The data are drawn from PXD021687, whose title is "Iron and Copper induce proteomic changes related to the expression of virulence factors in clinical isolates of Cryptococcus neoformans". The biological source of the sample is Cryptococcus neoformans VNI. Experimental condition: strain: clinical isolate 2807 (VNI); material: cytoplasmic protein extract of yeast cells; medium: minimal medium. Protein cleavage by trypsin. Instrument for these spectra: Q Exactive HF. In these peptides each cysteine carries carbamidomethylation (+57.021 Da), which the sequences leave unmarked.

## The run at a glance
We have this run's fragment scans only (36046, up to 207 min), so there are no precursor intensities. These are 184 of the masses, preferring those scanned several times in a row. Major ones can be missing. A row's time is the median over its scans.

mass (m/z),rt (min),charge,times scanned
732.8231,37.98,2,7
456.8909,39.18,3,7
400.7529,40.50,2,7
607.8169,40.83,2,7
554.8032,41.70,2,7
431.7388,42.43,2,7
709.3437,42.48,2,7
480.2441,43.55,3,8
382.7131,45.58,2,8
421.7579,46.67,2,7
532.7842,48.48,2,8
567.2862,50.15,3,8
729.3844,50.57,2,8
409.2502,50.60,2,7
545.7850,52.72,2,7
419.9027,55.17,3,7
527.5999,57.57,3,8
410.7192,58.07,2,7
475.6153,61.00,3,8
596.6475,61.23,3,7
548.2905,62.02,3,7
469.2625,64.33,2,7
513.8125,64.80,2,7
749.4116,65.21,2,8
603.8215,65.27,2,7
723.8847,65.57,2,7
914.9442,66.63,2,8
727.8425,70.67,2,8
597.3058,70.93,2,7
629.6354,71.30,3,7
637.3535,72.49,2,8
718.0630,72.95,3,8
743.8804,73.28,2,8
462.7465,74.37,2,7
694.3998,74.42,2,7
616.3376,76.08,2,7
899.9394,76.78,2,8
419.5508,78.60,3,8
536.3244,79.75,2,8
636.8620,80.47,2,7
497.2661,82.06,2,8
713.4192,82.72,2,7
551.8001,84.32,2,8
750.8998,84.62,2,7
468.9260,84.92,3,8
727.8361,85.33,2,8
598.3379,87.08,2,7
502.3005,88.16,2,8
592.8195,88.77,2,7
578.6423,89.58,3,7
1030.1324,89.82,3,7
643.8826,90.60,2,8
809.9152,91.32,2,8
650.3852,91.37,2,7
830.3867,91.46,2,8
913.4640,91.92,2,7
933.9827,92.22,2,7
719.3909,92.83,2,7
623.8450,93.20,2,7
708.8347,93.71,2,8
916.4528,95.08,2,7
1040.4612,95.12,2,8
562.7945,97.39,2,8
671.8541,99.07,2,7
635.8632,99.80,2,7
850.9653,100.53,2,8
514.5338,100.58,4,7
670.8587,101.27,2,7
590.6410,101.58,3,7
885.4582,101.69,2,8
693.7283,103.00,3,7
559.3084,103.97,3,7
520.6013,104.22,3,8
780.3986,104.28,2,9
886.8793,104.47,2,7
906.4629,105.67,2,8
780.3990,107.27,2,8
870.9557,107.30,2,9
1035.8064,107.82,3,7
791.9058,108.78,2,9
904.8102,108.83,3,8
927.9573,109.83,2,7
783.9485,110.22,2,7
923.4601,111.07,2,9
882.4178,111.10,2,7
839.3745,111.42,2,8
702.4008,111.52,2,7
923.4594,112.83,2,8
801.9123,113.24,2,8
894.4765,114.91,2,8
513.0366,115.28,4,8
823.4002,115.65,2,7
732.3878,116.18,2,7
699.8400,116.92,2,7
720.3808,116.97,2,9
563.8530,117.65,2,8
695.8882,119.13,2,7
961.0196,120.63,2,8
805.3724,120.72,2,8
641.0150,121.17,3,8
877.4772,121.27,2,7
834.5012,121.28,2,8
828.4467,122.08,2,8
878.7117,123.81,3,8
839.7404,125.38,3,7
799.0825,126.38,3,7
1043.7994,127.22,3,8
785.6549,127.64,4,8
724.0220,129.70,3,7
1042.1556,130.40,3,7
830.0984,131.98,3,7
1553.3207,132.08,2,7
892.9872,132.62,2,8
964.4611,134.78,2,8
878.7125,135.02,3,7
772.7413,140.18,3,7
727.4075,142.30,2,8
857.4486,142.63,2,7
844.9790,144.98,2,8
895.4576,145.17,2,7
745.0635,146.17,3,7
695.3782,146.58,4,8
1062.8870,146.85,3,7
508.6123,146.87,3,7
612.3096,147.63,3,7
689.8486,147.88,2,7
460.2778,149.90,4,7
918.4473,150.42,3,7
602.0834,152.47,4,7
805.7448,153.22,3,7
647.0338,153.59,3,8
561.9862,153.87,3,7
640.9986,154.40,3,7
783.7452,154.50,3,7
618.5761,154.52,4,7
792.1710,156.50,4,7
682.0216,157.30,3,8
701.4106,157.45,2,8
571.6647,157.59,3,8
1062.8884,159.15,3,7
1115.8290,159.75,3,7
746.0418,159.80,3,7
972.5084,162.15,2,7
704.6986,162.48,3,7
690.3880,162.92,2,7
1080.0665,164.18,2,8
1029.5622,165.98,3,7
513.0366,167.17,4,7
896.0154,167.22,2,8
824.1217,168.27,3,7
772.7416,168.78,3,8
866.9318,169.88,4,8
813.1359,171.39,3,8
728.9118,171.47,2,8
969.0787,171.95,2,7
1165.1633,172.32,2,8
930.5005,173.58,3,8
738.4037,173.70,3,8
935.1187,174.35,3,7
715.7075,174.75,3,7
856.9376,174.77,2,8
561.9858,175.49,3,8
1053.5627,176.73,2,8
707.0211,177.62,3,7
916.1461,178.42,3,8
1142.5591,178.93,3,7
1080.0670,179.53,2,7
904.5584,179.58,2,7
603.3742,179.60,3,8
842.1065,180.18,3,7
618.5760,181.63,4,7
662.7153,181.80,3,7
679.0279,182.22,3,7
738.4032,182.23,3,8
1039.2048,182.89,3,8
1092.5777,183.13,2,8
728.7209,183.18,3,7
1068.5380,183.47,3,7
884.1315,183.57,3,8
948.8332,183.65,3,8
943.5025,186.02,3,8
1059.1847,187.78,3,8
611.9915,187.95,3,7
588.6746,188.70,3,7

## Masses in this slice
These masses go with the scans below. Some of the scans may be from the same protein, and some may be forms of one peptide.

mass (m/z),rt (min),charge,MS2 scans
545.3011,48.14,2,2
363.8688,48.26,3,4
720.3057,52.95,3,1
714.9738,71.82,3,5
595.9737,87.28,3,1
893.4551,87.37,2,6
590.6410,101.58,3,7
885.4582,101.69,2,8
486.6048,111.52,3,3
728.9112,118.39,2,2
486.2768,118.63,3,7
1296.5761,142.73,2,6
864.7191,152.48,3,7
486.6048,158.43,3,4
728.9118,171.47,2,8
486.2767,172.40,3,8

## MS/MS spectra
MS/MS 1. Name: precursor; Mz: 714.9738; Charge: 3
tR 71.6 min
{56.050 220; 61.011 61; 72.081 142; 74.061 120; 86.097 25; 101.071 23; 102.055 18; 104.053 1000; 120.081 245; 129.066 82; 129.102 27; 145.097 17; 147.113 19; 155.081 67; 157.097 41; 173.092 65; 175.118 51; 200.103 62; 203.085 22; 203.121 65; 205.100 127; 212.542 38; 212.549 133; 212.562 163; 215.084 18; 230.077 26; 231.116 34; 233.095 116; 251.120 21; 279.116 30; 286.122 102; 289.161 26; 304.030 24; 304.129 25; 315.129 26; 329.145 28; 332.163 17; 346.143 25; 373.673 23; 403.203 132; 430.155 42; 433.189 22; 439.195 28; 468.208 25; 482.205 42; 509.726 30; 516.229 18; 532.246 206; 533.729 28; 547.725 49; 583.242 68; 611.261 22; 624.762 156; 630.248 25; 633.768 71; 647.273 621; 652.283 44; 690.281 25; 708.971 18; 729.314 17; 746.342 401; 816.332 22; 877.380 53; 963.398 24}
Fragment assignments: immonium M (104.053), y5 (647.273), y6 (746.342), immonium F (120.081), y4 (532.246), b12-H2O²⁺ (624.762), immonium V (72.081), y3 (403.203), int TM-CO (205.100), immonium T (74.061), int TM (233.095), int MAT-H2O (286.122), b2 (129.066), b12²⁺ (633.768), b11²⁺ (583.242), int AT-H2O (155.081), int MV-CO (203.121), int AT (173.092), b3 (200.103), y7 (877.380), y1 (175.118), b10²⁺ (547.725), b5 (430.155), b9²⁺ (482.205), int MV (231.116), int FM (279.116), y7²⁺ (439.195), b4 (315.129), y2 (289.161), y5-NH3 (630.248), int MAT (304.129), int MVD (346.143), b13-H2O²⁺ (690.281), b9 (963.398), a2 (101.071), y6²⁺ (373.673), int MA (203.085), b8 (816.332), int FM-CO (251.120), y9-H2O²⁺ (516.229), precursor-H2O³⁺ (708.971), immonium E (102.055), int TM-H2O (215.084), int TMV (332.163), int AT-CO (145.097), y6-NH3 (729.314)
Leading candidate: AGADDKEEFMATMVDENNR
Estimated confidence: 99%
Other contenders: n/a
From: Alpha-amylase (CNAG_03146, J9VPG5)

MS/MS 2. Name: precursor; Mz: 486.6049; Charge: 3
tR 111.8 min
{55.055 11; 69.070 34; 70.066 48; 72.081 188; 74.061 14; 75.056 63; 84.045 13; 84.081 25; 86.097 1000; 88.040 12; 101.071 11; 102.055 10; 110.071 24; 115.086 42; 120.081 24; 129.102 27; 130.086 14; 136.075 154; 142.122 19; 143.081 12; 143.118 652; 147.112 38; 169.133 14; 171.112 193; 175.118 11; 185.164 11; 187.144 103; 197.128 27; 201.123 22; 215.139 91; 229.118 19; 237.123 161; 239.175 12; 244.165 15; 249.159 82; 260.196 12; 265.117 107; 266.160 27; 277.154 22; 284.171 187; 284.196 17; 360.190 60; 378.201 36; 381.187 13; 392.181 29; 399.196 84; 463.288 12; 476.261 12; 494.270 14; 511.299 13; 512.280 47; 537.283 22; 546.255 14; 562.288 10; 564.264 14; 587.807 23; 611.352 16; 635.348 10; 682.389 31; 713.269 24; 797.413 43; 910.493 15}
Fragment assignments: immonium L/I (86.097), a2 (143.118), b2 (171.112), immonium V (72.081), y2 (284.171), int TY-CO (237.123), immonium Y (136.075), int TY (265.117), int IT-CO (187.144), int IT (215.139), y3 (399.196), int YI-CO (249.159), int ITY-H2O (360.190), y4 (512.280), y7 (797.413), y1 (147.112), int ITY (378.201), y6 (682.389), int YID (392.181), y1-H2O (129.102), int IT-H2O (197.128), y2-H2O (266.160), immonium K-NH3 (84.081), immonium H (110.071), y10²⁺ (587.807), int YI (277.154), y9²⁺ (537.283), int ID-CO (201.123), int ID (229.118), b3 (284.196), y5 (611.352), y8 (910.493), y1-NH3 (130.086), y1²⁺ (74.061), y4-H2O (494.270), y3-H2O (381.187), immonium D (88.040), y11-H2O²⁺ (635.348)
Leading candidate: GIITYIDAVLN[+0.9840]HK
Estimated confidence: 99%
Other contenders: n/a
From: Alpha-amylase (CNAG_03146, J9VPG5)

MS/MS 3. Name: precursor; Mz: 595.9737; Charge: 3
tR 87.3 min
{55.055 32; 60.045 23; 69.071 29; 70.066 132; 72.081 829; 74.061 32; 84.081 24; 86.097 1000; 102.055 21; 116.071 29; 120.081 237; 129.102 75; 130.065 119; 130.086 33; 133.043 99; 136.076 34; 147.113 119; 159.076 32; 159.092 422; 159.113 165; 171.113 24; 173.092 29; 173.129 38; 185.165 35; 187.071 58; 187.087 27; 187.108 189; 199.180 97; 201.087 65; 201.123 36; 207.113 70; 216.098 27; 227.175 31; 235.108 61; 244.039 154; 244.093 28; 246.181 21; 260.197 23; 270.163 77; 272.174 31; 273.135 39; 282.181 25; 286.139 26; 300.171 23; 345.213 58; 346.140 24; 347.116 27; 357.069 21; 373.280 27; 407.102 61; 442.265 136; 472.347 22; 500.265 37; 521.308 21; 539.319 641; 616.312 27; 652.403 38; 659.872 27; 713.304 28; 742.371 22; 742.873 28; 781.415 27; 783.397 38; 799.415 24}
Fragment assignments: immonium L/I (86.097), y5 (539.319), immonium W (159.092), y4 (442.265), immonium P (70.066), y1 (147.113), immonium C(cam) (133.043), y5²⁺ (270.163), y1-H2O (129.102), y3 (345.213), y6 (652.403), y1-NH3 (130.086), y1²⁺ (74.061), int WI-CO (272.174), y2-NH3²⁺ (116.071), int TA (173.092), int CW (347.116), b6 (616.312), immonium K-NH3 (84.081), int GI (171.113), int WI (300.171), y5-H2O (521.308)
Leading candidate: LANM[+15.9949]GITACWIPPPTK
Estimated confidence: 90%
Other contenders: n/a
From: Alpha-amylase (CNAG_03146, J9VPG5)

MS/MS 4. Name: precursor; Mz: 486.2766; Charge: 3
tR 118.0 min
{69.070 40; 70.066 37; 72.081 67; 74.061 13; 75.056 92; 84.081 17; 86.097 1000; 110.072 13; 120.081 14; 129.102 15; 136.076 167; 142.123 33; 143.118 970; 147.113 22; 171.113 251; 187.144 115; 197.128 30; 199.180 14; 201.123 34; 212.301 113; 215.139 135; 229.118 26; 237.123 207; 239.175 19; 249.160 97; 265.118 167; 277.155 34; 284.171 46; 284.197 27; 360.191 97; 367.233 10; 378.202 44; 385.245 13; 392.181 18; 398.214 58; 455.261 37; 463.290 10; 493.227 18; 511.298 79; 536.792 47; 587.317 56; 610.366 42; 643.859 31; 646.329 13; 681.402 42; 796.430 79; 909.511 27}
Compared with scan 2, the neutral mass is about 0.98 Da lighter. Recurring here: scan 2's b2, b3, y1, y1²⁺ and y2. Moved by the same mass: scan 2's y3 to 398.214, y4 to 511.298, y5 to 610.366, y6 to 681.402, y7 to 796.430.
Fragment assignments: immonium L/I (86.097), a2 (143.118), b2 (171.113), int TY-CO (237.123), immonium Y (136.076), int TY (265.118), int IT (215.139), int IT-CO (187.144), int YI-CO (249.160), int ITY-H2O (360.191), y4 (511.298), y7 (796.430), immonium V (72.081), y3 (398.214), y10²⁺ (587.317), y9²⁺ (536.792), y2 (284.171), int ITY (378.202), y5 (610.366), y6 (681.402), y8²⁺ (455.261), int ID-CO (201.123), int YI (277.155), y11²⁺ (643.859), int IT-H2O (197.128), b3 (284.197), y8 (909.511), int ID (229.118), y1 (147.113), int YID (392.181), int TYID (493.227), immonium K-NH3 (84.081), y1-H2O (129.102), immonium H (110.072), b4 (385.245), y1²⁺ (74.061), b4-H2O (367.233)
Leading candidate: GIITYIDAVLNHK
Estimated confidence: 99%
Other contenders: n/a
From: Alpha-amylase (CNAG_03146, J9VPG5)

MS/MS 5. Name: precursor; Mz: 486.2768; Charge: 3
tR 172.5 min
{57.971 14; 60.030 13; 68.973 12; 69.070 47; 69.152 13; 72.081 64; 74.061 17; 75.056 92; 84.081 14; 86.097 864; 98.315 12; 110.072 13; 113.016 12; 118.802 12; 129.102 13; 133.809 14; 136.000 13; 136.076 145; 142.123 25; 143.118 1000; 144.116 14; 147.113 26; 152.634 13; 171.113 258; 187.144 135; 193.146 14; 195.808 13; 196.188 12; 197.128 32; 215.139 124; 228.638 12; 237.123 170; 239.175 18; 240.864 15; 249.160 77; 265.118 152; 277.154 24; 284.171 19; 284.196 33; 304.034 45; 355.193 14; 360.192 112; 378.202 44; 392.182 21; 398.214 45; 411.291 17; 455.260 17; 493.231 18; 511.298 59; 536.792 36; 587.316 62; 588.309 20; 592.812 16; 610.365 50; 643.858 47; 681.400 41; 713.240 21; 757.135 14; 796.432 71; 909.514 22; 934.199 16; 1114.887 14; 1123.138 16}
Same precursor as scan 4, but 54 min later. Shared peaks include scan 4's y5, y6, y7, y8, y8²⁺, y9²⁺, y10²⁺ and y11²⁺.
Fragment assignments: a2 (143.118), immonium L/I (86.097), b2 (171.113), int TY-CO (237.123), int TY (265.118), immonium Y (136.076), int IT-CO (187.144), int IT (215.139), int ITY-H2O (360.192), int YI-CO (249.160), y7 (796.432), immonium V (72.081), y10²⁺ (587.316), y4 (511.298), y5 (610.365), y11²⁺ (643.858), y3 (398.214), int ITY (378.202), y6 (681.400), y9²⁺ (536.792), b3 (284.196), int IT-H2O (197.128), y1 (147.113), int YI (277.154), y8 (909.514), int YID (392.182), y2 (284.171), int TYID (493.231), y8²⁺ (455.260), y1²⁺ (74.061), immonium K-NH3 (84.081), y1-H2O (129.102), immonium H (110.072)
Leading candidate: GIITYIDAVLNHK
Estimated confidence: 99%
Other contenders: n/a
From: Alpha-amylase (CNAG_03146, J9VPG5)

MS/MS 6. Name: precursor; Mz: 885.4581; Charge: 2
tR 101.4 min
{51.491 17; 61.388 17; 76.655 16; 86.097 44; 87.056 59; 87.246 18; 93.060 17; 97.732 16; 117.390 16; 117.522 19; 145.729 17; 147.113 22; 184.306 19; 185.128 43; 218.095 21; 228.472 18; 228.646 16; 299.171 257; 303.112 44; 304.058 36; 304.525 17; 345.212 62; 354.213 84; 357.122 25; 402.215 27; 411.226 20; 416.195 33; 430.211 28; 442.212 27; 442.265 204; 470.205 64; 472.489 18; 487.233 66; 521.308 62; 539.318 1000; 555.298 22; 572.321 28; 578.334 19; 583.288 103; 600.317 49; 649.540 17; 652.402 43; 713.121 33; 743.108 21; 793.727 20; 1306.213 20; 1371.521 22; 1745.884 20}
Against scan 3, the neutral mass is about 16.00 Da lighter. Shared peaks include scan 3's y1, y3, y4, y5 and y6. Shifted by that mass: scan 3's b6 to 600.317.
Fragment assignments: y5 (539.318), b3 (299.171), y4 (442.265), b6-NH3 (583.288), b5 (487.233), b5-NH3 (470.205), y3 (345.212), y5-H2O (521.308), immonium N (87.056), b6 (600.317), immonium L/I (86.097), int NMG (303.112), b2 (185.128), y6 (652.402), int NMGI (416.195), b4 (430.211), a6 (572.321), a4 (402.215), y1 (147.113)
Leading candidate: LANMGITACWIPPPTK
Estimated confidence: 99%
Other contenders: n/a
From: Alpha-amylase (CNAG_03146, J9VPG5)

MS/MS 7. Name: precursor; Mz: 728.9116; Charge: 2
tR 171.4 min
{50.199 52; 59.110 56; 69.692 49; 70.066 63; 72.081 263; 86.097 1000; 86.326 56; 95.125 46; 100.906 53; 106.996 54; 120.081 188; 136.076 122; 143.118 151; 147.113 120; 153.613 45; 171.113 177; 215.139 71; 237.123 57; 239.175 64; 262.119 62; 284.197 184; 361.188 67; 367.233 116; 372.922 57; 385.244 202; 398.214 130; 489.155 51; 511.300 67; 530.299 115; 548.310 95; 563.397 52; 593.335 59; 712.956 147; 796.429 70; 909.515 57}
Same neutral mass as scan 5, in a different charge state. Recurring here: scan 5's b2, b3, y1, y3, y4, y7 and y8.
Fragment assignments: immonium L/I (86.097), immonium V (72.081), b4 (385.244), b3 (284.197), b2 (171.113), a2 (143.118), y3 (398.214), immonium Y (136.076), y1 (147.113), b4-H2O (367.233), b5-H2O (530.299), b5 (548.310), int IT (215.139), y7 (796.429), y4 (511.300), y5-NH3 (593.335), y8 (909.515)
Leading candidate: GIITYIDAVLNHK
Estimated confidence: 99%
Other contenders: n/a
From: Alpha-amylase (CNAG_03146, J9VPG5)

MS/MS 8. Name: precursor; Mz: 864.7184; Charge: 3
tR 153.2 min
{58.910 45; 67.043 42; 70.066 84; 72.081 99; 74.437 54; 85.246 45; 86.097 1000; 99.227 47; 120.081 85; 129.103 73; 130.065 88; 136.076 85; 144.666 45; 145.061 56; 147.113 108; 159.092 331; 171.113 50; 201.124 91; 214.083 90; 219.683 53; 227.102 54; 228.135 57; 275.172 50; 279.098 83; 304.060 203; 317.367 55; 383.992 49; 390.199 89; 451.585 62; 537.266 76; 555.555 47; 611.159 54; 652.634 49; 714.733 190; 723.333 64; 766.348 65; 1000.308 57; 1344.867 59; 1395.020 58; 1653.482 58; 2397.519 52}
Fragment assignments: immonium L/I (86.097), immonium W (159.092), y1 (147.113), b3-H2O (214.083), y3 (390.199), immonium F (120.081), immonium Y (136.076), immonium P (70.066), int YD (279.098), y4 (537.266), y1-H2O (129.103), y6 (723.333), b2 (145.061), int PE (227.102), int LG (171.113), y2 (275.172)
Leading candidate: GSSPEGTGYDIYDIWDLGEFDQK
Estimated confidence: 90%
Other contenders: n/a
From: Alpha-amylase (CNAG_03146, J9VPG5)

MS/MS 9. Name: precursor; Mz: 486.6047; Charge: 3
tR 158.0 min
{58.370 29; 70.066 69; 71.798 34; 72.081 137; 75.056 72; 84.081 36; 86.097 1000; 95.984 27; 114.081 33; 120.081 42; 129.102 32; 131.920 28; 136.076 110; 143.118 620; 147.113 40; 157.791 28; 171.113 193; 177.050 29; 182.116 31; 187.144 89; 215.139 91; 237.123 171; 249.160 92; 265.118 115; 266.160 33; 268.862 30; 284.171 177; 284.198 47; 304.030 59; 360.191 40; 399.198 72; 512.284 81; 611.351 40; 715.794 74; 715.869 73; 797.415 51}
Same precursor as scan 2, but 46 min later. Recurring here: scan 2's b2, b3, y1, y2, y3, y4, y5 and y7.
Fragment assignments: immonium L/I (86.097), a2 (143.118), b2 (171.113), y2 (284.171), int TY-CO (237.123), immonium V (72.081), int TY (265.118), immonium Y (136.076), int IT (215.139), int IT-CO (187.144), y4 (512.284), y3 (399.198), y7 (797.415), b3 (284.198), y1 (147.113), y5 (611.351), immonium K-NH3 (84.081), y2-H2O (266.160), y1-H2O (129.102)
Leading candidate: GIITYIDAVLN[+0.9840]HK
Estimated confidence: 99%
Other contenders: n/a
From: Alpha-amylase (CNAG_03146, J9VPG5)

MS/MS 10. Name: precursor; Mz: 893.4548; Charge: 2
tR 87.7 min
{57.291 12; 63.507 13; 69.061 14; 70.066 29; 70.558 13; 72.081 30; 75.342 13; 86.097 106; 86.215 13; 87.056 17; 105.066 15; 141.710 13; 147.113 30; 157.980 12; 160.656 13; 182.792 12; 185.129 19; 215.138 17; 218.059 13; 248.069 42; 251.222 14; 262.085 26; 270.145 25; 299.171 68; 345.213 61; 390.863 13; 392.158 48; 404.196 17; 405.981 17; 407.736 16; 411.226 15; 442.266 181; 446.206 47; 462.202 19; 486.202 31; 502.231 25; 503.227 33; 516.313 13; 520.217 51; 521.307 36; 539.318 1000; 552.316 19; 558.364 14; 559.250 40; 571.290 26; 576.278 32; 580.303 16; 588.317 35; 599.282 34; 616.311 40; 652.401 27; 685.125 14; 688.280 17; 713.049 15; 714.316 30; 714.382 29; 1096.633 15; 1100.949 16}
The same neutral mass as scan 3, in a different charge state and at about the same time. Shared peaks include scan 3's b6, y1, y3, y4, y5 and y6.
Fragment assignments: y5 (539.318), y4 (442.266), immonium L/I (86.097), b3 (299.171), y3 (345.213), b4 (446.206), b6 (616.311), y5-H2O (521.307), a6 (588.317), b6-NH3 (599.282), b5 (503.227), b5-NH3 (486.202), y1 (147.113), immonium P (70.066), y6 (652.401), int NM[+15.9949] (262.085), b6-CH4SO (552.316), b2 (185.129), immonium N (87.056), int IT (215.138)
Leading candidate: LANM[+15.9949]GITACWIPPPTK
Estimated confidence: 99%
Other contenders: n/a
From: Alpha-amylase (CNAG_03146, J9VPG5)

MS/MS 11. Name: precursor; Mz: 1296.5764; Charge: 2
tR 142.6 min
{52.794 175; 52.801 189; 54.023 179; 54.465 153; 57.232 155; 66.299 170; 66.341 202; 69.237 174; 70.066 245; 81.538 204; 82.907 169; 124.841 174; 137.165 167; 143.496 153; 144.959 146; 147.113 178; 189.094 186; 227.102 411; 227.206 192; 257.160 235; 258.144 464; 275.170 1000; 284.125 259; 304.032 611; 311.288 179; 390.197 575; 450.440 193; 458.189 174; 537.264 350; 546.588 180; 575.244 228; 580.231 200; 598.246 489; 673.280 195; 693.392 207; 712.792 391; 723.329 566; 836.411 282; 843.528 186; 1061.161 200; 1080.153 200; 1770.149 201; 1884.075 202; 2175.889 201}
Same neutral mass as scan 8, in a different charge state, but 11 min earlier. Recurring here: that scan's y1, y2, y3, y4 and y6.
Fragment assignments: y2 (275.170), y3 (390.197), y6 (723.329), b7-H2O (598.246), y2-NH3 (258.144), y4 (537.264), y7 (836.411), int PEG (284.125), immonium P (70.066), y2-H2O (257.160), b8 (673.280), y1 (147.113), b5 (458.189)
Leading candidate: GSSPEGTGYDIYDIWDLGEFDQK
Estimated confidence: 90%
Other contenders: n/a
From: Alpha-amylase (CNAG_03146, J9VPG5)

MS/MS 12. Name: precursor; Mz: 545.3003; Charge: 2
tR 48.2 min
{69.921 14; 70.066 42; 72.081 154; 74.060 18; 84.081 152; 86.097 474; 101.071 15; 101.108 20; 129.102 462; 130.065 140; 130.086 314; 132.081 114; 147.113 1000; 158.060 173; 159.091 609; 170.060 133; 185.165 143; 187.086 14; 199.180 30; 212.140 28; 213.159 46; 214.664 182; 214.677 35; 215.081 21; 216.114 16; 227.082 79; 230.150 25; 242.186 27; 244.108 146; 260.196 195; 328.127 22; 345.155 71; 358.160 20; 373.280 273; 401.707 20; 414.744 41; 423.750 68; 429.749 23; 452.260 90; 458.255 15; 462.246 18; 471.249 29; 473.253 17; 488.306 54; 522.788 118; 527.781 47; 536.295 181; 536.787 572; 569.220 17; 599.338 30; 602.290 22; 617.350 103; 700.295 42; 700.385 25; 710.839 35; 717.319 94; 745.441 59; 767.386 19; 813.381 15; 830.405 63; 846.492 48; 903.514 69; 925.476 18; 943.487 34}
Fragment assignments: y1 (147.113), immonium W (159.091), precursor-NH3²⁺ (536.787), immonium L/I (86.097), y1-H2O (129.102), y1-NH3 (130.086), y3 (373.280), y2 (260.196), precursor-H2O²⁺ (536.295), immonium K-NH3 (84.081), b2 (244.108), y5 (617.350), b6 (717.319), y8²⁺ (452.260), b3 (345.155), y8 (903.514), y7²⁺ (423.750), b7 (830.405), y6 (745.441), y4 (488.306), y7 (846.492), b6-NH3 (700.295), y7-H2O²⁺ (414.744), b8 (943.487), y5-H2O (599.338), int TK-H2O (212.140), y2-H2O (242.186), int TK (230.150), b5 (602.290), int EDL (358.160), immonium K (101.108), b8-H2O (925.476), immonium T (74.060), b4 (473.253), a2 (216.114), b7-NH3 (813.381)
Leading candidate: WGTKEDLLK
Estimated confidence: 99%
Other contenders: n/a
From: Alpha-amylase (CNAG_03146, J9VPG5)

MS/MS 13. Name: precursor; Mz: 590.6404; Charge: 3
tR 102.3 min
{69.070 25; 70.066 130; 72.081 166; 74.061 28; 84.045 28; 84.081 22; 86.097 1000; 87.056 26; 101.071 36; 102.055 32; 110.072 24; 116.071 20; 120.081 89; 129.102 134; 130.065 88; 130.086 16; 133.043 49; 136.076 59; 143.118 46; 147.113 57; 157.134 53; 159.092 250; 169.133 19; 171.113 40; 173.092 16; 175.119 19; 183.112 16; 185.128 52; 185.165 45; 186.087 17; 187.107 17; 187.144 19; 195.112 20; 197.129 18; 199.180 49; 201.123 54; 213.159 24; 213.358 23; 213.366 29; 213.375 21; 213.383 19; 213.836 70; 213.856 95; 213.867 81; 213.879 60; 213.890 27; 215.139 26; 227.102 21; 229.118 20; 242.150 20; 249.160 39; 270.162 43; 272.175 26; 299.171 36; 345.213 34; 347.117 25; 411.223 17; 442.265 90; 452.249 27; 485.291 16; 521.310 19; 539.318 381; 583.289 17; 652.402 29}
Same neutral mass as scan 6, at another charge. The peaks in common include that scan's b2, b3, y1, y3, y4, y5 and y6.
Fragment assignments: immonium L/I (86.097), y5 (539.318), immonium W (159.092), y1-H2O (129.102), immonium P (70.066), y4 (442.265), y1 (147.113), a2 (157.134), b2 (185.128), immonium C(cam) (133.043), int GI-CO (143.118), y5²⁺ (270.162), int GI (171.113), b3 (299.171), y3 (345.213), y6 (652.402), y1²⁺ (74.061), int IT (215.139), immonium N (87.056), int CW (347.117), immonium K-NH3 (84.081), int PP (195.112), y2-NH3²⁺ (116.071), int IT-CO (187.144), y5-H2O (521.310), int IT-H2O (197.129), int AN (186.087), b6-NH3 (583.289), y1-NH3 (130.086), int TA (173.092)
Leading candidate: LANMGITACWIPPPTK
Estimated confidence: 90%
Other contenders: n/a
From: Alpha-amylase (CNAG_03146, J9VPG5)

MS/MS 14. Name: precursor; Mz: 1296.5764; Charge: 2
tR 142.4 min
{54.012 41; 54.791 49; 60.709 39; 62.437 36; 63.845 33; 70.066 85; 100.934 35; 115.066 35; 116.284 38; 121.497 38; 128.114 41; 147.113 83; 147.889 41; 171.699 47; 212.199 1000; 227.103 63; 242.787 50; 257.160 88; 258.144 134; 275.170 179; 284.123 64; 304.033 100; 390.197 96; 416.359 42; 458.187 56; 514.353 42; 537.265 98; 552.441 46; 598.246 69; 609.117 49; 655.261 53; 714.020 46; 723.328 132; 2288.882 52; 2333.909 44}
The same precursor as scan 11 and at about the same time. The peaks in common include scan 11's b5, y1, y2, y3, y4 and y6.
Fragment assignments: y2 (275.170), y2-NH3 (258.144), y6 (723.328), y4 (537.265), y3 (390.197), y2-H2O (257.160), immonium P (70.066), y1 (147.113), b7-H2O (598.246), int PEG (284.123), b5 (458.187), b8-H2O (655.261)
Leading candidate: GSSPEGTGYDIYDIWDLGEFDQK
Estimated confidence: 90%
Other contenders: n/a
From: Alpha-amylase (CNAG_03146, J9VPG5)

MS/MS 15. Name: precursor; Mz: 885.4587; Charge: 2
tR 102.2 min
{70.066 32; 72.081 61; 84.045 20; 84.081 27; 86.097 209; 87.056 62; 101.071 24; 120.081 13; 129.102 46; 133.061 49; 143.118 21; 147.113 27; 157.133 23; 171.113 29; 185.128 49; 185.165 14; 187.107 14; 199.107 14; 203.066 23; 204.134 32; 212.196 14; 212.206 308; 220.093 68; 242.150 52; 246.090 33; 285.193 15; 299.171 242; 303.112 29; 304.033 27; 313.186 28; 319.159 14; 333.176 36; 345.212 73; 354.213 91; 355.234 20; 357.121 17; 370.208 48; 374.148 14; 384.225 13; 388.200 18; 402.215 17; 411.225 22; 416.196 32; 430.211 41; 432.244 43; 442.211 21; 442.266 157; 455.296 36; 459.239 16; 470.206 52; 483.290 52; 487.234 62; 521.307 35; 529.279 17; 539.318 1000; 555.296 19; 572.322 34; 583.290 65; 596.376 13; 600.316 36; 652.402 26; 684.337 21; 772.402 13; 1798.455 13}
Same precursor as scan 6. Shared peaks include scan 6's b4, b5, b6, y1, y3, y4, y5 and y6.
Fragment assignments: y5 (539.318), b3 (299.171), immonium L/I (86.097), y4 (442.266), y3 (345.212), b6-NH3 (583.290), b5 (487.234), immonium N (87.056), b5-NH3 (470.206), b2 (185.128), y1-H2O (129.102), b4 (430.211), b6 (600.316), y5-H2O (521.307), a6 (572.322), int NM (246.090), immonium P (70.066), int NMGI (416.196), int GI (171.113), int NMG (303.112), y1 (147.113), immonium K-NH3 (84.081), y6 (652.402), a2 (157.133), b7-NH3 (684.337), int GI-CO (143.118), a4 (402.215), a5 (459.239), int ANMG (374.148), int PT (199.107), b8 (772.402)
Leading candidate: LANMGITACWIPPPTK
Estimated confidence: 99%
Other contenders: n/a
From: Alpha-amylase (CNAG_03146, J9VPG5)

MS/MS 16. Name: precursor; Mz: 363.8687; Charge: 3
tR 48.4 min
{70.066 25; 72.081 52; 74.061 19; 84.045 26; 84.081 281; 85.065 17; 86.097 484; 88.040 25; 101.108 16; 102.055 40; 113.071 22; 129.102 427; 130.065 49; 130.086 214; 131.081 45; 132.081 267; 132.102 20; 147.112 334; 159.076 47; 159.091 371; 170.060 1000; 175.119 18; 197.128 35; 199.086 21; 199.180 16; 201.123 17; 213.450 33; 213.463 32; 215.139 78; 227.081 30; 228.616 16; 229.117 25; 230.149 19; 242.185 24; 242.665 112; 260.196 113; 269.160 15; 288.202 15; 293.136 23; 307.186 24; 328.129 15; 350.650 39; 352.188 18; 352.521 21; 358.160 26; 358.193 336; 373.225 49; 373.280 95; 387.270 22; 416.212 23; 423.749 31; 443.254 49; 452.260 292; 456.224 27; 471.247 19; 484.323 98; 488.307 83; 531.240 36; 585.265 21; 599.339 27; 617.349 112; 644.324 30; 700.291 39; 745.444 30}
Same neutral mass as scan 12, in a different charge state and at about the same time. The peaks in common include that scan's y1, y2, y3, y4, y5, y6, y7²⁺ and y8²⁺.
Fragment assignments: immonium L/I (86.097), y1-H2O (129.102), immonium W (159.091), precursor-NH3³⁺ (358.193), y1 (147.112), y8²⁺ (452.260), immonium K-NH3 (84.081), y1-NH3 (130.086), y2 (260.196), y5 (617.349), y3 (373.280), y4 (488.307), y6²⁺ (373.225), y8-H2O²⁺ (443.254), int GT (159.076), int GT-CO (131.081), immonium E (102.055), b6-NH3 (700.291), b6-NH3²⁺ (350.650), y7²⁺ (423.749), y6 (745.444), b4-NH3 (456.224), y5-H2O (599.339), int EDL (358.160), immonium E-H2O (84.045), immonium D (88.040), int DL (229.117), y2-H2O (242.185), int GTKE (416.212), b5-NH3²⁺ (293.136), b5-NH3 (585.265), int EDLL (471.247), y1²⁺ (74.061), int TK (230.149), int DL-CO (201.123), immonium K (101.108), b4-NH3²⁺ (228.616)
Leading candidate: WGTKEDLLK
Estimated confidence: 99%
Other contenders: n/a
From: Alpha-amylase (CNAG_03146, J9VPG5)

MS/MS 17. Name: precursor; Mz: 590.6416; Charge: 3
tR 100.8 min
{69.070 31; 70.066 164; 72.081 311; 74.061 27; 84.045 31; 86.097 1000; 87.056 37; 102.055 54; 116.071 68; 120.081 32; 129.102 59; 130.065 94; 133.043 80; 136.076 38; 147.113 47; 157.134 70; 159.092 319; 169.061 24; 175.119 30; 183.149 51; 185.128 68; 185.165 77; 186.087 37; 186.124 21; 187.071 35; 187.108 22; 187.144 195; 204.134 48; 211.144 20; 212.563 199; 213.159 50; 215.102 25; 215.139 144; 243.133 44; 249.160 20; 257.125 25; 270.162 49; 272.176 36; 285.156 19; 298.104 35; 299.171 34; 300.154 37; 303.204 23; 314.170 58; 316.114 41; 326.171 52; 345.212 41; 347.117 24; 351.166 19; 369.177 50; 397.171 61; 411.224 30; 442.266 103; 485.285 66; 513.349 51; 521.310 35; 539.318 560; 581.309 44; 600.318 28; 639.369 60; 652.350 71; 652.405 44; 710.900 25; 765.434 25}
The same neutral mass as scan 15, in a different charge state. Recurring here: that scan's b2, b3, b6, y1, y3, y4, y5 and y6.
Fragment assignments: immonium L/I (86.097), y5 (539.318), immonium W (159.092), int IT-CO (187.144), immonium P (70.066), int IT (215.139), y4 (442.266), immonium C(cam) (133.043), a2 (157.134), y2-NH3²⁺ (116.071), b2 (185.128), y1-H2O (129.102), int IP-CO (183.149), y5²⁺ (270.162), y1 (147.113), y6 (652.405), y3 (345.212), int AN (186.087), immonium N (87.056), y5-H2O (521.310), b3 (299.171), b6 (600.318), y1²⁺ (74.061), int CW (347.117), int IP (211.144)
Leading candidate: LANMGITACWIPPPTK
Estimated confidence: 99%
Other contenders: n/a
From: Alpha-amylase (CNAG_03146, J9VPG5)

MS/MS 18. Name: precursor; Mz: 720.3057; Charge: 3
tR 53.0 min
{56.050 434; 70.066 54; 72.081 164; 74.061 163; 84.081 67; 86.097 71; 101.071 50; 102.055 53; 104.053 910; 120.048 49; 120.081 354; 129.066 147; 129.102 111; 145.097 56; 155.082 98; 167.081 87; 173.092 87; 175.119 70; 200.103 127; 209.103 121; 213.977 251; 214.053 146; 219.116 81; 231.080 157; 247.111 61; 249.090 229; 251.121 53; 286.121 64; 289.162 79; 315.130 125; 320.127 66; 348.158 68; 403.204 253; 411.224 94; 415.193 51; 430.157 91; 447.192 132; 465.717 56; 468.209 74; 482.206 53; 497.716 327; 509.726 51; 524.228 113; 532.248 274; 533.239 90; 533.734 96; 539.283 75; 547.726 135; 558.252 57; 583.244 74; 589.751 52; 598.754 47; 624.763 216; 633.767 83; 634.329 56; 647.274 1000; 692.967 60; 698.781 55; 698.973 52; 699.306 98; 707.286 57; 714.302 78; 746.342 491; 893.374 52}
Against scan 1, this peptide measures about 16.00 Da heavier. Recurring here: scan 1's b11²⁺, b12²⁺, y1, y2, y3, y4, y5 and y6. Moved by the same mass, divided by the ion's charge: that scan's y7 to 893.374, y7²⁺ to 447.192.
Fragment assignments: y5 (647.274), immonium M (104.053), y6 (746.342), immonium F (120.081), y8²⁺ (497.716), y4 (532.248), y3 (403.204), int TM[+15.9949] (249.090), b12-H2O²⁺ (624.763), immonium V (72.081), immonium T (74.061), int TM[+15.9949]-H2O (231.080), b2 (129.066), b10²⁺ (547.726), y7²⁺ (447.192), b3 (200.103), b4 (315.130), y9-H2O²⁺ (524.228), precursor-CH4SO³⁺+i (699.306), int AT-H2O (155.082), b5 (430.157), y9²⁺ (533.239), int AT (173.092), b12²⁺ (633.767), int M[+15.9949]V-CO (219.116), y2 (289.162), precursor-H2O³⁺ (714.302), b11²⁺ (583.244), y1 (175.119), int TM[+15.9949]V (348.158), immonium K-NH3 (84.081), int ATM[+15.9949] (320.127), int M[+15.9949]V (247.111), b13²⁺ (707.286), b6 (558.252), int AT-CO (145.097), y8-CH4SO²⁺ (465.717), b9²⁺ (482.206), immonium E (102.055), precursor-CH4SO³⁺ (698.973), y10-H2O²⁺ (589.751), y7 (893.374), y7-CH4SO²⁺ (415.193), a2 (101.071), y10²⁺ (598.754)
Leading candidate: AGADDKEEFMATM[+15.9949]VDENNR
Estimated confidence: 99%
Other contenders: n/a
From: Alpha-amylase (CNAG_03146, J9VPG5)

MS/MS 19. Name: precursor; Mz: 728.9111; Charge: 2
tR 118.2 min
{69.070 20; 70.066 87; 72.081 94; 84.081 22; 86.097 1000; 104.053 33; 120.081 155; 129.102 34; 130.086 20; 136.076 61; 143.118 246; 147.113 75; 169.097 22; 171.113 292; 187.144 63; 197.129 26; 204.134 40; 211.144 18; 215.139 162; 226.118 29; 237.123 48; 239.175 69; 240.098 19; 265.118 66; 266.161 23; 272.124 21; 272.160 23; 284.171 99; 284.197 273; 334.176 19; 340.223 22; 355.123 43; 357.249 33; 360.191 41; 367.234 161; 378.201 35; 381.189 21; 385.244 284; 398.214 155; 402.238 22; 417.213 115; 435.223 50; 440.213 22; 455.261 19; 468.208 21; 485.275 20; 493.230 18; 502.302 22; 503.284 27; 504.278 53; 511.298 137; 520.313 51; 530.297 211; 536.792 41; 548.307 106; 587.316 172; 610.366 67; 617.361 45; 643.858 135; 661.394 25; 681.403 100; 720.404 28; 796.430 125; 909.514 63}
Same neutral mass as scan 4, in a different charge state and at about the same time. The peaks in common include that scan's y5, y6, y7, y8, y8²⁺, y9²⁺, y10²⁺ and y11²⁺.
Fragment assignments: immonium L/I (86.097), b2 (171.113), b4 (385.244), b3 (284.197), a2 (143.118), b5-H2O (530.297), y10²⁺ (587.316), int IT (215.139), b4-H2O (367.234), y3 (398.214), y4 (511.298), y11²⁺ (643.858), y7 (796.430), b5 (548.307), y6 (681.403), y2 (284.171), immonium V (72.081), y1 (147.113), y5 (610.366), int TY (265.118), y8 (909.514), int IT-CO (187.144), immonium Y (136.076), a5 (520.313), int TY-CO (237.123), y9²⁺ (536.792), int ITY-H2O (360.191), int ITY (378.201), y1-H2O (129.102), a4 (357.249), precursor-NH3²⁺ (720.404), int IT-H2O (197.129), b6 (661.394), y2-H2O (266.161), immonium K-NH3 (84.081), y3-NH3 (381.189), y1-NH3 (130.086), y8²⁺ (455.261), int TYID (493.230)
Leading candidate: GIITYIDAVLNHK
Estimated confidence: 99%
Other contenders: n/a
From: Alpha-amylase (CNAG_03146, J9VPG5)

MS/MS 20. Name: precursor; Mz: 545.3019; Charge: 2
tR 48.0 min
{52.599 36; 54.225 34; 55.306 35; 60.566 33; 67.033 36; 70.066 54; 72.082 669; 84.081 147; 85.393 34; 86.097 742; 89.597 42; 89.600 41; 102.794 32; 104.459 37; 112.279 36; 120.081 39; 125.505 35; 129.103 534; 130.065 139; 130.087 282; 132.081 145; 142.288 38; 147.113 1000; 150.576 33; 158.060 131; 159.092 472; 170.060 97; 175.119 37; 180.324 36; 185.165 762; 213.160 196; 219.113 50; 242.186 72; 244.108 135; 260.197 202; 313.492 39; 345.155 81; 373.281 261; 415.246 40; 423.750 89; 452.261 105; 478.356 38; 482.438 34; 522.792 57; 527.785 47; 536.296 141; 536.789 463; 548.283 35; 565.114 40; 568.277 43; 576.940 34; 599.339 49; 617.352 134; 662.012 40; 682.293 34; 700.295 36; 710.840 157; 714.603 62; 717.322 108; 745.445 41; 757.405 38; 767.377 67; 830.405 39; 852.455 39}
Same precursor as scan 12 and at about the same time. Recurring here: that scan's b7, y1, y2, y3, y5, y6, y7²⁺ and y8²⁺.
Fragment assignments: y1 (147.113), immonium L/I (86.097), y1-H2O (129.103), immonium W (159.092), precursor-NH3²⁺ (536.789), y1-NH3 (130.087), y3 (373.281), y2 (260.197), immonium K-NH3 (84.081), precursor-H2O²⁺ (536.296), b2 (244.108), y5 (617.352), b6 (717.322), y8²⁺ (452.261), y7²⁺ (423.750), b3 (345.155), y2-H2O (242.186), y5-H2O (599.339), y6 (745.445), b7 (830.405), b6-NH3 (700.295)
Leading candidate: WGTKEDLLK
Estimated confidence: 99%
Other contenders: n/a
From: Alpha-amylase (CNAG_03146, J9VPG5)

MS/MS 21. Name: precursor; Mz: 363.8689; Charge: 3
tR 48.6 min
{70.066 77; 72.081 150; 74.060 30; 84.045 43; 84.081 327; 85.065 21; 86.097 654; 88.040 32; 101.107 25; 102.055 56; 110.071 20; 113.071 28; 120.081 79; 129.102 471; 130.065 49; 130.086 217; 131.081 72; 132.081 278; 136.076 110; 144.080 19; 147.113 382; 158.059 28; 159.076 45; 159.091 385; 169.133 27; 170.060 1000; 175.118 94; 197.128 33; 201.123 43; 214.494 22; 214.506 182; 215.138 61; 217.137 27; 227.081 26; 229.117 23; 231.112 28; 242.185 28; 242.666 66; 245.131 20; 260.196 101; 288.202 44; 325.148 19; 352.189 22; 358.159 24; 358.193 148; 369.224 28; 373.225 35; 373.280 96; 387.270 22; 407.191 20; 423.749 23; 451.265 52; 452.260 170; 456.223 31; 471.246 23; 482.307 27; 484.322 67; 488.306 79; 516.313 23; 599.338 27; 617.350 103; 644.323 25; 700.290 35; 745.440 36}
The same precursor as scan 16 and at about the same time. Shared peaks include scan 16's y2, y3, y4, y5, y6, y6²⁺, y7²⁺ and y8²⁺.
Fragment assignments: immonium L/I (86.097), y1-H2O (129.102), immonium W (159.091), y1 (147.113), immonium K-NH3 (84.081), y1-NH3 (130.086), y8²⁺ (452.260), precursor-NH3³⁺ (358.193), y5 (617.350), y2 (260.196), y3 (373.280), y4 (488.306), immonium E (102.055), immonium E-H2O (84.045), y6 (745.440), b6-NH3 (700.290), y6²⁺ (373.225), immonium D (88.040), b4-NH3 (456.223), y1²⁺ (74.060), y2-H2O (242.185), y5-H2O (599.338), immonium K (101.107), int EDL (358.159), int EDLL (471.246), y7²⁺ (423.749), b7-NH3²⁺ (407.191)
Leading candidate: WGTKEDLLK
Estimated confidence: 99%
Other contenders: n/a
From: Alpha-amylase (CNAG_03146, J9VPG5)

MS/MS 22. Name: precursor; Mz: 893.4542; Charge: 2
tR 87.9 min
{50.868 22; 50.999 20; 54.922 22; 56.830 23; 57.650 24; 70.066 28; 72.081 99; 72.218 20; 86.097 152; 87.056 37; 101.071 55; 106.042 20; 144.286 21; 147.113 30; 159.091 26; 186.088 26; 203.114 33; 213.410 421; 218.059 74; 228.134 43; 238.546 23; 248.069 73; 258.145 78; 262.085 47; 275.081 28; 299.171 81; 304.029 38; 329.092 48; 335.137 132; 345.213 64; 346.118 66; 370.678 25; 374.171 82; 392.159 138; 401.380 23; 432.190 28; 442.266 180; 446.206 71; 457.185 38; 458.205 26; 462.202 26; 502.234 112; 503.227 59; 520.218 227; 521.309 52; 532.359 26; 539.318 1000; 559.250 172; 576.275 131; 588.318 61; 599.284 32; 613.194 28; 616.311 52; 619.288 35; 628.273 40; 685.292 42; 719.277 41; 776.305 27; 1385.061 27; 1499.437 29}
The same precursor as scan 10 and at about the same time. The peaks in common include scan 10's b3, b4, b5, b6, y1, y3, y4 and y5.
Fragment assignments: y5 (539.318), y4 (442.266), immonium L/I (86.097), b3 (299.171), b4 (446.206), y3 (345.213), a6 (588.318), b5 (503.227), y5-H2O (521.309), b6 (616.311), immonium N (87.056), b6-NH3 (599.284), y1 (147.113), int NM[+15.9949]GI (432.190), immonium P (70.066), immonium W (159.091)
Leading candidate: LANM[+15.9949]GITACWIPPPTK
Estimated confidence: 98%
Other contenders: n/a
From: Alpha-amylase (CNAG_03146, J9VPG5)

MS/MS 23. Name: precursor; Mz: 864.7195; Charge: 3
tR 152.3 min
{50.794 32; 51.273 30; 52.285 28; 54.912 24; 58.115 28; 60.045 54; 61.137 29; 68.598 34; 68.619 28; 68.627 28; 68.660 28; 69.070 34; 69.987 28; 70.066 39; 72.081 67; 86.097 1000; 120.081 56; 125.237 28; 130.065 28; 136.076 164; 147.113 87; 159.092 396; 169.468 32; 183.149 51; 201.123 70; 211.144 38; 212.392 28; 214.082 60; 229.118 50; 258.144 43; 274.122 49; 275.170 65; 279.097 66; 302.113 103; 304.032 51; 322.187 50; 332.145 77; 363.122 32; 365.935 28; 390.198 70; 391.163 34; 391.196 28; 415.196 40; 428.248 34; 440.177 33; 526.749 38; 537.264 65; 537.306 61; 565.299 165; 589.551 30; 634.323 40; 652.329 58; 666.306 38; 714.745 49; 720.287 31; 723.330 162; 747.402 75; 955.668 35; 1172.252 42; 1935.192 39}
Same neutral mass as scan 11, in a different charge state, but 10 min later. Shared peaks include scan 11's y1, y2, y3, y4 and y6.
Fragment assignments: immonium L/I (86.097), immonium W (159.092), immonium Y (136.076), y6 (723.330), int WD (302.113), y1 (147.113), y3 (390.198), int DI-CO (201.123), int YD (279.097), y4 (537.264), y2 (275.170), b3-H2O (214.082), immonium F (120.081), immonium S (60.045), int DI (229.118), y2-NH3 (258.144), int DIW (415.196), immonium P (70.066), y5 (666.306), int FDQ (391.163), b5-H2O (440.177)
Leading candidate: GSSPEGTGYDIYDIWDLGEFDQK
Estimated confidence: 90%
Other contenders: n/a
From: Alpha-amylase (CNAG_03146, J9VPG5)

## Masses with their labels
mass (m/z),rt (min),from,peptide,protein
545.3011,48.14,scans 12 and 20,WGTKEDLLK,Alpha-amylase (J9VPG5)
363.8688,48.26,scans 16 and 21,WGTKEDLLK,Alpha-amylase (J9VPG5)
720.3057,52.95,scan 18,AGADDKEEFMATM[+15.9949]VDENNR,Alpha-amylase (J9VPG5)
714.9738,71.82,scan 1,AGADDKEEFMATMVDENNR,Alpha-amylase (J9VPG5)
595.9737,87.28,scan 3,LANM[+15.9949]GITACWIPPPTK,Alpha-amylase (J9VPG5)
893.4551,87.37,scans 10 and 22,LANM[+15.9949]GITACWIPPPTK,Alpha-amylase (J9VPG5)
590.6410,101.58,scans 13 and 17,LANMGITACWIPPPTK,Alpha-amylase (J9VPG5)
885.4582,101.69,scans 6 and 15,LANMGITACWIPPPTK,Alpha-amylase (J9VPG5)
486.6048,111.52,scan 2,GIITYIDAVLN[+0.9840]HK,Alpha-amylase (J9VPG5)
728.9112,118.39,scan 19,GIITYIDAVLNHK,Alpha-amylase (J9VPG5)
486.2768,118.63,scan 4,GIITYIDAVLNHK,Alpha-amylase (J9VPG5)
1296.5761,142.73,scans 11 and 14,GSSPEGTGYDIYDIWDLGEFDQK,Alpha-amylase (J9VPG5)
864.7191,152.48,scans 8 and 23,GSSPEGTGYDIYDIWDLGEFDQK,Alpha-amylase (J9VPG5)
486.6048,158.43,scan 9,GIITYIDAVLN[+0.9840]HK,Alpha-amylase (J9VPG5)
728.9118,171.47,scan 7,GIITYIDAVLNHK,Alpha-amylase (J9VPG5)
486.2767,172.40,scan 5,GIITYIDAVLNHK,Alpha-amylase (J9VPG5)

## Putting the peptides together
- Scans 1, 2, 3, 4, 5, 6, 7, 8, 9, 10, 11, 12, 13, 14, 15, 16, 17, 18, 19, 20, 21, 22 and 23: 5 peptides of Alpha-amylase (CNAG_03146, J9VPG5). These scans cover residues 100-138, 145-153 and 162-193 of its 561 residues.